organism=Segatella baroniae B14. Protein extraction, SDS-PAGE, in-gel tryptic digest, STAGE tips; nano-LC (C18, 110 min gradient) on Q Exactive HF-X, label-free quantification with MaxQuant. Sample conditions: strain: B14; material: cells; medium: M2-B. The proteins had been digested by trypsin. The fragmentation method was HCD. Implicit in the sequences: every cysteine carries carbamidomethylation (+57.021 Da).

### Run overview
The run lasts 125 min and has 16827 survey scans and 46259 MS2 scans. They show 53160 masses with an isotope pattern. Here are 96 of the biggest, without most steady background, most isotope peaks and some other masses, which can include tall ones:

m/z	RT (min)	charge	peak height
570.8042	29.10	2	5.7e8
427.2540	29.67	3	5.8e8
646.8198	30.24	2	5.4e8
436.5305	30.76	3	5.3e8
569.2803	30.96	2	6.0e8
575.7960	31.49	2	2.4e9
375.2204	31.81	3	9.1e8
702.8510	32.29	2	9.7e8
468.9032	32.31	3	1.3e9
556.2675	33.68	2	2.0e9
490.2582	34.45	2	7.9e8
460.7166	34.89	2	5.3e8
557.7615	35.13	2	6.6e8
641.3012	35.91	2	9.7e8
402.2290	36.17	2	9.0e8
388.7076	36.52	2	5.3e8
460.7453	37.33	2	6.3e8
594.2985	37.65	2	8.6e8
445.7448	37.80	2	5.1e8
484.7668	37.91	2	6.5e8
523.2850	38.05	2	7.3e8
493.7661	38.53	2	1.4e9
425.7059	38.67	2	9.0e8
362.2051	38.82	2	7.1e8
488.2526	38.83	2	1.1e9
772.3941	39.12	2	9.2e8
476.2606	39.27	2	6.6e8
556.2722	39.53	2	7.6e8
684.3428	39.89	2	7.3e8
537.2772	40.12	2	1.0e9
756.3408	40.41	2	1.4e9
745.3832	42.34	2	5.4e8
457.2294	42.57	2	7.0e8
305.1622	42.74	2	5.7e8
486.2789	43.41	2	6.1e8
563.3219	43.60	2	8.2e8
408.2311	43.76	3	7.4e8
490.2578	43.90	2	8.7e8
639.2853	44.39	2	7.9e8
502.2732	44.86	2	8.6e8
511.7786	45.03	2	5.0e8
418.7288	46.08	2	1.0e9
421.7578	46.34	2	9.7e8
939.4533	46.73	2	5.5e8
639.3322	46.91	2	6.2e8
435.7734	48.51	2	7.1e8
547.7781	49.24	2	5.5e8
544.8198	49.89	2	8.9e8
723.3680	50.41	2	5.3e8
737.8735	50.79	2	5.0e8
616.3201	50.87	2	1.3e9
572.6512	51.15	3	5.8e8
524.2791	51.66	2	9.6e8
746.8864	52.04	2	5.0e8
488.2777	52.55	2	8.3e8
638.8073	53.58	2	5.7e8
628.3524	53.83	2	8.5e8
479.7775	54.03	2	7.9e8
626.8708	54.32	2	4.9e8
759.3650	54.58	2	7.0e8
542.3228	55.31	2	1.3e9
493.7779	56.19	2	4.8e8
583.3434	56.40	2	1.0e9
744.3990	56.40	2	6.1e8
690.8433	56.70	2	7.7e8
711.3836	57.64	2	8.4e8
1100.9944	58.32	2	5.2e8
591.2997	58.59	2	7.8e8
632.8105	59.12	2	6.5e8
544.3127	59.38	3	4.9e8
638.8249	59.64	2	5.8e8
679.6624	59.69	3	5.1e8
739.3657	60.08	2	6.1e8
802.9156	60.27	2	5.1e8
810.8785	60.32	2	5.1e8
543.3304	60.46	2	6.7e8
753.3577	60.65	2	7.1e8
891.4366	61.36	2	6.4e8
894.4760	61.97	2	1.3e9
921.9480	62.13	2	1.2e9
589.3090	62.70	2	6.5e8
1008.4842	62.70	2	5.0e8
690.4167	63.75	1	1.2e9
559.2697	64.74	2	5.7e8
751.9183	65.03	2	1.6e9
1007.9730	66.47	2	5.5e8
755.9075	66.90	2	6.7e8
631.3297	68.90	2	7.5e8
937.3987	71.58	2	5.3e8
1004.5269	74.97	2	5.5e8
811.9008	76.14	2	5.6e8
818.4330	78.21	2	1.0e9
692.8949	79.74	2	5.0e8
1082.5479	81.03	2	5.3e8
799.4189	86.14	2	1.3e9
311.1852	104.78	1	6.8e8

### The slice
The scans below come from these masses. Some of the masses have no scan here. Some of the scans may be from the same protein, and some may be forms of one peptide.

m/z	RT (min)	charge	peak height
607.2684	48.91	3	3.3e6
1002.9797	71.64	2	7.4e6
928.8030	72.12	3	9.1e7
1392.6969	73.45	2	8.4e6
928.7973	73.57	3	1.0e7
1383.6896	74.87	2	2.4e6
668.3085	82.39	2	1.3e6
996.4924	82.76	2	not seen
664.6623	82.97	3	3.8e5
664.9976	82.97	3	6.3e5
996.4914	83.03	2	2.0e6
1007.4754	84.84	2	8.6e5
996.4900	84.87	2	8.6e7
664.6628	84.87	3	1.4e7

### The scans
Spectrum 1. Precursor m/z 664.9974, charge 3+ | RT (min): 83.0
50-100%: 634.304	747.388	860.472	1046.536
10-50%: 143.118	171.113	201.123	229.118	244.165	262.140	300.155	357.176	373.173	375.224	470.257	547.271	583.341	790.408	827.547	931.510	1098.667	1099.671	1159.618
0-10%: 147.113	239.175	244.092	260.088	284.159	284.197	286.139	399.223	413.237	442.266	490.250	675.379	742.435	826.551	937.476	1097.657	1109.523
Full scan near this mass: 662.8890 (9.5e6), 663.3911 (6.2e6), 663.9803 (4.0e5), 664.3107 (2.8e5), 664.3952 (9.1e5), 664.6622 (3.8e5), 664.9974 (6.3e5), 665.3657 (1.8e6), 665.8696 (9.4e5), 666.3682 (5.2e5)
Match: STILGTFYGDFDAVNFPK via the M+1 peak
Probability: 90%
Lower-ranked matches: none in contention
Protein: Putative lipoprotein (PBR_1964, D8DWD4, Segatella baroniae)
What each peak is: y(1)+ 147.113; y(2)+ 244.165; b(3)-H2O+ 284.159; y(6)+ 675.379; y(7)+ 790.408; y(8)+ 937.476; y(10)+ 1109.523

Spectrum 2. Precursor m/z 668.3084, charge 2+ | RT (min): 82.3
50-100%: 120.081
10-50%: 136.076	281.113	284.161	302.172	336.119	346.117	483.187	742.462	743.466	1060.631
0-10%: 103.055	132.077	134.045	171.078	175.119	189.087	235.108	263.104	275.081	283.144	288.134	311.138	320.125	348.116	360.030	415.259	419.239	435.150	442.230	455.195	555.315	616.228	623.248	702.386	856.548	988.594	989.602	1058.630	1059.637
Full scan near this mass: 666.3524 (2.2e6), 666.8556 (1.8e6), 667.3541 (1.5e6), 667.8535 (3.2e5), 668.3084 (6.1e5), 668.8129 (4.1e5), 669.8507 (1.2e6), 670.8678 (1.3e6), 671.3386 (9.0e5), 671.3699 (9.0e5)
Match: STILGTFYGDFD
Probability: 99%
Lower-ranked matches: none in contention
Protein: Putative lipoprotein (PBR_1964, D8DWD4, Segatella baroniae)
What each peak is: Imm-F 120.081; y(1)+ 134.045; Imm-Y 136.076; b(2)-H2O+ 171.078; b(2)+ 189.087; y(2)-H2O+ 263.104; y(2)+ 281.113; int FY-CO 283.144; b(3)-H2O+ 284.161; b(3)+ 302.172; int FY 311.138; int GDF 320.125; int YGD 336.119; b(4)+ 415.259; y(4)-H2O+ 435.150; int FYGD 483.187; b(6)-H2O+ 555.315; y(5)+ 616.228; b(7)-H2O+ 702.386

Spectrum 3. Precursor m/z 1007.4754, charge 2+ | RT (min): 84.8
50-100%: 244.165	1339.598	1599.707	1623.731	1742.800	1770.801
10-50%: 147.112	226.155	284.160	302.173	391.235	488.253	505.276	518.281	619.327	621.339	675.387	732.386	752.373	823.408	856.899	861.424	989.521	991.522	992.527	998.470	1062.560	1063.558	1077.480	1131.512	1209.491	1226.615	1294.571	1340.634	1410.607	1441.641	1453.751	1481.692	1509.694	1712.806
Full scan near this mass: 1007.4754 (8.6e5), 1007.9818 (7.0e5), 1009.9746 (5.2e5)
Match: STILGTFYGDFDAVNFPK and a sodium ion in place of a proton (+21.982 Da), position not fixed by the fragments
Probability: 90%
Lower-ranked matches: none in contention
Protein: Putative lipoprotein (PBR_1964, D8DWD4, Segatella baroniae)
What each peak is: y(1)+ 147.112; y(2)-H2O+ 226.155; y(2)+ 244.165; b(3)-H2O+ 284.160; b(3)+ 302.173; y(3)+ 391.235; y(4)-NH3+ 488.253; y(4)+ 505.276; y(6)+ 675.387; y(15)++ 856.899; p-H2O++ 998.470; b(10)+ 1077.480; y(10)+ 1131.512; y(11)+ 1294.571; b(12)+ 1339.598; b(13)+ 1410.607; y(12)+ 1441.641; a(14)+ 1481.692; b(14)+ 1509.694; y(14)+ 1599.707; b(15)+ 1623.731; y(15)+ 1712.806; a(16)+ 1742.800; b(16)+ 1770.801

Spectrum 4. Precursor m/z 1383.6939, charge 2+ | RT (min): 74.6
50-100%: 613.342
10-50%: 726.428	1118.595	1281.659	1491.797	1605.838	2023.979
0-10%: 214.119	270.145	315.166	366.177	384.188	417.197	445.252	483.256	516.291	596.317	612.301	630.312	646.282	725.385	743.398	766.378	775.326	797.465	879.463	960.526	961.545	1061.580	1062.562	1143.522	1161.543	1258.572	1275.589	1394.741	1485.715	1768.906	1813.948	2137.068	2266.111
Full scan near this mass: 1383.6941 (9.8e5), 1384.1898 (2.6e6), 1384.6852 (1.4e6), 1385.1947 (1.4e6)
Match: NVTSVEIN[Ammonia-loss]GTYNPIYGTYAIPAGNVR
Probability: 70%
Lower-ranked matches: none in contention
Protein: Putative lipoprotein (PBR_1964, D8DWD4, Segatella baroniae), if the peptide is right
What each peak is: b(2)+ 214.119; b(3)+ 315.166; b(4)-H2O+ 384.188; int TSVE 417.197; y(4)+ 445.252; b(5)-H2O+ 483.256; y(5)+ 516.291; y(6)-NH3+ 596.317; b(6)-H2O+ 612.301; y(6)+ 613.342; b(6)+ 630.312; b(7)-H2O+ 725.385; y(7)+ 726.428; b(7)+ 743.398; y(8)+ 797.465; y(9)+ 960.526; y(10)+ 1061.580; y(11)+ 1118.595; b(11)-H2O+ 1143.522; b(11)+ 1161.543; b(12)-NH3+ 1258.572; b(12)+ 1275.589; y(12)+ 1281.659; y(13)+ 1394.741; b(14)+ 1485.715; y(14)+ 1491.797; y(15)+ 1605.838; y(16)+ 1768.906; y(19)+ 2023.979; y(20)+ 2137.068; y(21)+ 2266.111

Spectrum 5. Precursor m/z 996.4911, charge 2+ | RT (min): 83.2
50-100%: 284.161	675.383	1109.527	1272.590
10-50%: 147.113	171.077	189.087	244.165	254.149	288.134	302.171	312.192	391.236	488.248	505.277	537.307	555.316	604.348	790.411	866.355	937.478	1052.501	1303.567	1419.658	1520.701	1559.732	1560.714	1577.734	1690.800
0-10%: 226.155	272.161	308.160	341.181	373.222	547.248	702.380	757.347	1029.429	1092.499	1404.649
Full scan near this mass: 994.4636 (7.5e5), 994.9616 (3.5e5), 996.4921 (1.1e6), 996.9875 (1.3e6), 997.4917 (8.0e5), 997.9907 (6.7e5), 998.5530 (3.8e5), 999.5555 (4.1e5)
Relative to scan 3, the neutral mass is about 21.97 Da lighter. The peaks in common include scan 3's b(3)+, y(1)+, y(2)+, y(3)+, y(4)+ and y(6)+. Shifted by that mass: scan 3's y(10)+ to 1109.527, y(11)+ to 1272.590, y(12)+ to 1419.658, y(14)+ to 1577.734.
Match: STILGTFYGDFDAVNFPK
Probability: 99%
Lower-ranked matches: none in contention
Protein: Putative lipoprotein (PBR_1964, D8DWD4, Segatella baroniae)
What each peak is: y(1)+ 147.113; b(2)-H2O+ 171.077; b(2)+ 189.087; y(2)-H2O+ 226.155; y(2)+ 244.165; int LGT-H2O 254.149; int LGT 272.161; b(3)-H2O+ 284.161; b(3)+ 302.171; y(3)-H2O+ 373.222; y(3)+ 391.236; y(4)-NH3+ 488.248; y(4)+ 505.277; b(6)-H2O+ 555.316; y(5)+ 604.348; y(6)+ 675.383; b(7)-H2O+ 702.380; y(7)+ 790.411; y(8)+ 937.478; y(9)+ 1052.501; y(10)-NH3+ 1092.499; y(10)+ 1109.527; y(11)+ 1272.590; y(12)+ 1419.658; y(13)+ 1520.701; y(14)-NH3+ 1560.714; y(14)+ 1577.734; y(15)+ 1690.800

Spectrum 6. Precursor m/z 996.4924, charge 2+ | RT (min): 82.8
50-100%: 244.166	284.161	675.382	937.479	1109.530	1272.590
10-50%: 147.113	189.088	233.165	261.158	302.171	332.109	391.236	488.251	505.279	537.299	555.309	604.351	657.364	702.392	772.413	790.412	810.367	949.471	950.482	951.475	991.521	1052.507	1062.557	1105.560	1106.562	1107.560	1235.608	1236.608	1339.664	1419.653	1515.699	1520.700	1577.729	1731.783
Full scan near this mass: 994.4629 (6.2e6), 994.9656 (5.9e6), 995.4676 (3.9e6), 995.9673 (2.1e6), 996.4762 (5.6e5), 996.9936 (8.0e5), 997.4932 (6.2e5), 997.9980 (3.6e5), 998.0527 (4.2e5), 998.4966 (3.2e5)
Same precursor as scan 5 and at about the same time. Recurring here: that scan's y(7)+, y(8)+, y(9)+, y(10)+, y(11)+, y(12)+, y(13)+ and y(14)+.
Match: STILGTFYGDFDAVNFPK
Probability: 99%
Lower-ranked matches: none in contention
Protein: Putative lipoprotein (PBR_1964, D8DWD4, Segatella baroniae)
What each peak is: y(1)+ 147.113; b(2)+ 189.088; y(2)+ 244.166; b(3)-H2O+ 284.161; b(3)+ 302.171; y(3)+ 391.236; y(4)-NH3+ 488.251; y(4)+ 505.279; b(6)-H2O+ 555.309; y(5)+ 604.351; y(6)+ 675.382; y(7)+ 790.412; y(8)+ 937.479; y(9)+ 1052.507; y(10)+ 1109.530; y(11)+ 1272.590; y(12)+ 1419.653; y(13)+ 1520.700; y(14)+ 1577.729; b(16)-NH3+ 1731.783

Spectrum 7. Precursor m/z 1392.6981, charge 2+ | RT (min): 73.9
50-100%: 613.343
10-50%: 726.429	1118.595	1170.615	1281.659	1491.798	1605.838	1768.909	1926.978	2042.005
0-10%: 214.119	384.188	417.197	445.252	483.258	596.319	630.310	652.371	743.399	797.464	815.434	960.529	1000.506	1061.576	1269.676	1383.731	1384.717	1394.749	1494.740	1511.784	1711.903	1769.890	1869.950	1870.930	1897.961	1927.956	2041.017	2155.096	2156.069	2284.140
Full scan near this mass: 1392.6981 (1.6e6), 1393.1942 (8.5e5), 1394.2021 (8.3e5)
Match: NVTSVEIN[Deamidated]GTYNPIYGTYAIPAGNVR
Probability: 95%
Lower-ranked matches: none in contention
Protein: Putative lipoprotein (PBR_1964, D8DWD4, Segatella baroniae)
What each peak is: b(2)+ 214.119; b(4)-H2O+ 384.188; int TSVE 417.197; y(4)+ 445.252; b(5)-H2O+ 483.258; y(6)-NH3+ 596.319; y(6)+ 613.343; b(6)+ 630.310; y(7)+ 726.429; b(7)+ 743.399; y(8)+ 797.464; y(9)+ 960.529; y(10)+ 1061.576; y(11)+ 1118.595; y(12)+ 1281.659; y(13)+ 1394.749; y(14)+ 1491.798; y(15)+ 1605.838; y(16)+ 1768.909; y(17)+ 1869.950; y(18)+ 1926.978; y(19)+ 2042.005; y(20)+ 2155.096; y(21)+ 2284.140

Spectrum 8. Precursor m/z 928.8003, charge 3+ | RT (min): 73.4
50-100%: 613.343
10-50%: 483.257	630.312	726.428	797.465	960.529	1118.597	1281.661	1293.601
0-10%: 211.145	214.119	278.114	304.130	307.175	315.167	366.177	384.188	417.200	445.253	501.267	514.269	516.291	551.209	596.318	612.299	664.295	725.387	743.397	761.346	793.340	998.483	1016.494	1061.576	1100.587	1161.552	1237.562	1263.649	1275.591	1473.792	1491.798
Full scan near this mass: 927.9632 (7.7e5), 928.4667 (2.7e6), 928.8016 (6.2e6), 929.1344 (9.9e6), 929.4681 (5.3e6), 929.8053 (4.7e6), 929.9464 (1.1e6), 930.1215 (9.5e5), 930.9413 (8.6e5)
The same neutral mass as scan 7, in a different charge state and at about the same time. The peaks in common include that scan's y(6)+, y(7)+, y(8)+, y(9)+, y(10)+, y(11)+, y(12)+ and y(14)+.
Match: NVTSVEIN[Deamidated]GTYNPIYGTYAIPAGNVR
Probability: 90%
Lower-ranked matches: none in contention
Protein: Putative lipoprotein (PBR_1964, D8DWD4, Segatella baroniae)
What each peak is: int PI 211.145; b(2)+ 214.119; int YN 278.114; y(6)++ 307.175; b(3)+ 315.167; b(4)-H2O+ 384.188; int TSVE 417.200; y(4)+ 445.253; b(5)-H2O+ 483.257; b(5)+ 501.267; y(5)+ 516.291; y(6)-NH3+ 596.318; b(6)-H2O+ 612.299; y(6)+ 613.343; b(6)+ 630.312; b(7)-H2O+ 725.387; y(7)+ 726.428; b(7)+ 743.397; y(8)+ 797.465; y(9)+ 960.529; b(10)-H2O+ 998.483; b(10)+ 1016.494; y(10)+ 1061.576; y(11)-H2O+ 1100.587; y(11)+ 1118.597; b(11)-H2O+ 1161.552; y(12)-H2O+ 1263.649; b(12)-H2O+ 1275.591; y(12)+ 1281.661; b(12)+ 1293.601; y(14)-H2O+ 1473.792; y(14)+ 1491.798

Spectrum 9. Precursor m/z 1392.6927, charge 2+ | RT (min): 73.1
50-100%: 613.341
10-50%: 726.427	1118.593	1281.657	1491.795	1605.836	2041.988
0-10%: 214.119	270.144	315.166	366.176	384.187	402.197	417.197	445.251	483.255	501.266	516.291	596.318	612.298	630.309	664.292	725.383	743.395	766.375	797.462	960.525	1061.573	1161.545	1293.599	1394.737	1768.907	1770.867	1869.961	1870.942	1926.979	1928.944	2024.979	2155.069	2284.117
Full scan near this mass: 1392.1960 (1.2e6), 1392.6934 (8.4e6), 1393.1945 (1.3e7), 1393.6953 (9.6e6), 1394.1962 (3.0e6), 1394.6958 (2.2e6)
The same neutral mass as scan 8, at another charge and at about the same time. Shared peaks include that scan's y(6)+, y(7)+, y(8)+, y(9)+, y(10)+, y(11)+, y(12)+ and y(14)+.
Match: NVTSVEIN[Deamidated]GTYNPIYGTYAIPAGNVR
Probability: 98%
Lower-ranked matches: none in contention
Protein: Putative lipoprotein (PBR_1964, D8DWD4, Segatella baroniae)
What each peak is: b(2)+ 214.119; b(3)+ 315.166; b(4)-H2O+ 384.187; b(4)+ 402.197; int TSVE 417.197; y(4)+ 445.251; b(5)-H2O+ 483.255; b(5)+ 501.266; y(5)+ 516.291; y(6)-NH3+ 596.318; b(6)-H2O+ 612.298; y(6)+ 613.341; b(6)+ 630.309; b(7)-H2O+ 725.383; y(7)+ 726.427; b(7)+ 743.395; y(8)+ 797.462; y(9)+ 960.525; y(10)+ 1061.573; y(11)+ 1118.593; b(11)-H2O+ 1161.545; y(12)+ 1281.657; b(12)+ 1293.599; y(13)+ 1394.737; y(14)+ 1491.795; y(15)+ 1605.836; y(16)+ 1768.907; y(17)+ 1869.961; y(18)+ 1926.979; y(19)-NH3+ 2024.979; y(19)+ 2041.988; y(20)+ 2155.069; y(21)+ 2284.117

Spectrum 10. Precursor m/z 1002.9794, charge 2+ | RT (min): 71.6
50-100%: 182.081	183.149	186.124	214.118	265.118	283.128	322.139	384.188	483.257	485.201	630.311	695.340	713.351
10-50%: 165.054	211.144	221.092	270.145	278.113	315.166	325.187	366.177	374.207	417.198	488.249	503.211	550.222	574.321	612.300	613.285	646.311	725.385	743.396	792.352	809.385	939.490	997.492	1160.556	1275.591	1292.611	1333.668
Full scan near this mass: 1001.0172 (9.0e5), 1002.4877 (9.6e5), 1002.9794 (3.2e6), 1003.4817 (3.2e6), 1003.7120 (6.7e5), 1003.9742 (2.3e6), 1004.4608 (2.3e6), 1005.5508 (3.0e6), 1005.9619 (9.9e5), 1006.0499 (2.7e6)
Relative to scan 9, the neutral mass is about 779.43 Da lighter. Shared peaks include scan 9's b(2)+, b(3)+, b(6)+ and b(7)+.
Match: NVTSVEINGTYNPIYGTY
Probability: 90%
Lower-ranked matches: none in contention
Protein: Putative lipoprotein (PBR_1964, D8DWD4, Segatella baroniae)
What each peak is: y(1)+ 182.081; int PI-CO 183.149; a(2)+ 186.124; int PI 211.144; b(2)+ 214.118; int YG 221.092; y(2)-H2O+ 265.118; int YN 278.113; y(2)+ 283.128; b(3)+ 315.166; y(3)-H2O+ 322.139; int NPI 325.187; int PIY 374.207; b(4)-H2O+ 384.188; int TSVE 417.198; b(5)-H2O+ 483.257; y(4)-H2O+ 485.201; int YNPI 488.249; y(4)+ 503.211; b(6)-H2O+ 612.300; b(6)-NH3+ 613.285; b(6)+ 630.311; y(6)-H2O+ 695.340; y(6)+ 713.351; b(7)-H2O+ 725.385; b(7)+ 743.396; y(7)-H2O+ 809.385; b(10)-H2O+ 997.492; b(11)-H2O+ 1160.556; b(12)-NH3+ 1275.591; b(12)+ 1292.611

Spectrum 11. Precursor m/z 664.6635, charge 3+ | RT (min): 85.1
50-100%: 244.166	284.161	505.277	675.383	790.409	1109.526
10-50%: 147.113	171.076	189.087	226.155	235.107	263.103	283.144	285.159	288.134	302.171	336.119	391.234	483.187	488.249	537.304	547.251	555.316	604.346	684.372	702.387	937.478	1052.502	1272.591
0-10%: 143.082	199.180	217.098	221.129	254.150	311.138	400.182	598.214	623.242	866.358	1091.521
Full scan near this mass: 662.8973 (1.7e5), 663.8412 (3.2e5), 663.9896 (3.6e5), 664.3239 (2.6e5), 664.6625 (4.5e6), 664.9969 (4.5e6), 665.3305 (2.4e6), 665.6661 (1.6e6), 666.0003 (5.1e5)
The same neutral mass as scan 5, in a different charge state, but 2 min later. The peaks in common include that scan's y(4)+, y(5)+, y(6)+, y(7)+, y(8)+, y(9)+, y(10)+ and y(11)+.
Match: STILGTFYGDFDAVNFPK
Probability: 99%
Lower-ranked matches: none in contention
Protein: Putative lipoprotein (PBR_1964, D8DWD4, Segatella baroniae)
What each peak is: y(1)+ 147.113; b(2)-H2O+ 171.076; b(2)+ 189.087; y(2)-H2O+ 226.155; int DF-CO 235.107; y(2)+ 244.166; int DF 263.103; int FY-CO 283.144; b(3)-H2O+ 284.161; b(3)+ 302.171; int FY 311.138; int YGD 336.119; y(3)+ 391.234; int DAVN 400.182; int FYGD 483.187; y(4)-NH3+ 488.249; y(4)+ 505.277; b(6)-H2O+ 555.316; y(5)+ 604.346; y(6)+ 675.383; b(7)-H2O+ 702.387; y(7)+ 790.409; y(8)+ 937.478; y(9)+ 1052.502; y(10)-H2O+ 1091.521; y(10)+ 1109.526; y(11)+ 1272.591

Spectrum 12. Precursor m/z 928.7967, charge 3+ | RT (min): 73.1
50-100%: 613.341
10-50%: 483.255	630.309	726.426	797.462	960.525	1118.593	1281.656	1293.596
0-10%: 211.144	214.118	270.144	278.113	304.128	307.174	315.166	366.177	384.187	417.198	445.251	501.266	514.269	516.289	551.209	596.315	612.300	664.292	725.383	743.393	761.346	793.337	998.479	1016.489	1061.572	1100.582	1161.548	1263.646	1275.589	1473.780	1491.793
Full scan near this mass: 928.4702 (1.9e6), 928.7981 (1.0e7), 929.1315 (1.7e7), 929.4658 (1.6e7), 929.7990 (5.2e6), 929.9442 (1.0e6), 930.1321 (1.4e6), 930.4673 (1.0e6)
Same neutral mass as scan 9, at another charge and at about the same time. Recurring here: that scan's y(6)+, y(7)+, y(8)+, y(9)+, y(10)+, y(11)+, y(12)+ and y(14)+.
Match: NVTSVEIN[Deamidated]GTYNPIYGTYAIPAGNVR
Probability: 95%
Lower-ranked matches: none in contention
Protein: Putative lipoprotein (PBR_1964, D8DWD4, Segatella baroniae)
What each peak is: int PI 211.144; b(2)+ 214.118; int YN 278.113; y(6)++ 307.174; b(3)+ 315.166; b(4)-H2O+ 384.187; int TSVE 417.198; y(4)+ 445.251; b(5)-H2O+ 483.255; b(5)+ 501.266; y(5)+ 516.289; y(6)-NH3+ 596.315; b(6)-H2O+ 612.300; y(6)+ 613.341; b(6)+ 630.309; b(7)-H2O+ 725.383; y(7)+ 726.426; b(7)+ 743.393; y(8)+ 797.462; y(9)+ 960.525; b(10)-H2O+ 998.479; b(10)+ 1016.489; y(10)+ 1061.572; y(11)-H2O+ 1100.582; y(11)+ 1118.593; b(11)-H2O+ 1161.548; y(12)-H2O+ 1263.646; b(12)-H2O+ 1275.589; y(12)+ 1281.656; b(12)+ 1293.596; y(14)-H2O+ 1473.780; y(14)+ 1491.793

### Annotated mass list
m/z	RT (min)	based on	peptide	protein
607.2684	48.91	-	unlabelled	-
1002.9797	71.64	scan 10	NVTSVEINGTYNPIYGTY	Putative lipoprotein (D8DWD4)
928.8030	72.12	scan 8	NVTSVEIN[Deamidated]GTYNPIYGTYAIPAGNVR	Putative lipoprotein (D8DWD4)
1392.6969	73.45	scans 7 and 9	NVTSVEIN[Deamidated]GTYNPIYGTYAIPAGNVR	Putative lipoprotein (D8DWD4)
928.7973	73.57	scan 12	NVTSVEIN[Deamidated]GTYNPIYGTYAIPAGNVR	Putative lipoprotein (D8DWD4)
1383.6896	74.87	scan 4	NVTSVEIN[Ammonia-loss]GTYNPIYGTYAIPAGNVR (uncertain)	Putative lipoprotein (D8DWD4), if the peptide is right
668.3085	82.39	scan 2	STILGTFYGDFD	Putative lipoprotein (D8DWD4)
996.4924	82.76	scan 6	STILGTFYGDFDAVNFPK	Putative lipoprotein (D8DWD4)
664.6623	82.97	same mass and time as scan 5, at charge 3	STILGTFYGDFDAVNFPK	Putative lipoprotein (D8DWD4)
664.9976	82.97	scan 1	STILGTFYGDFDAVNFPK via the M+1 peak	Putative lipoprotein (D8DWD4)
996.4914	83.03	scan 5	STILGTFYGDFDAVNFPK	Putative lipoprotein (D8DWD4)
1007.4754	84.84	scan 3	STILGTFYGDFDAVNFPK and a sodium ion in place of a proton (+21.982 Da), position not fixed by the fragments	Putative lipoprotein (D8DWD4)
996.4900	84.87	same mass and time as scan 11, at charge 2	STILGTFYGDFDAVNFPK	Putative lipoprotein (D8DWD4)
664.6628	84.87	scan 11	STILGTFYGDFDAVNFPK	Putative lipoprotein (D8DWD4)

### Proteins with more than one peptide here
- Scans 1, 2, 3, 5, 6, 7, 8, 9, 10, 11 and 12: 4 peptides of Putative lipoprotein (PBR_1964, D8DWD4, Segatella baroniae). These scans cover residues 169-212 of its 637 residues. Scan 4 may belong here too.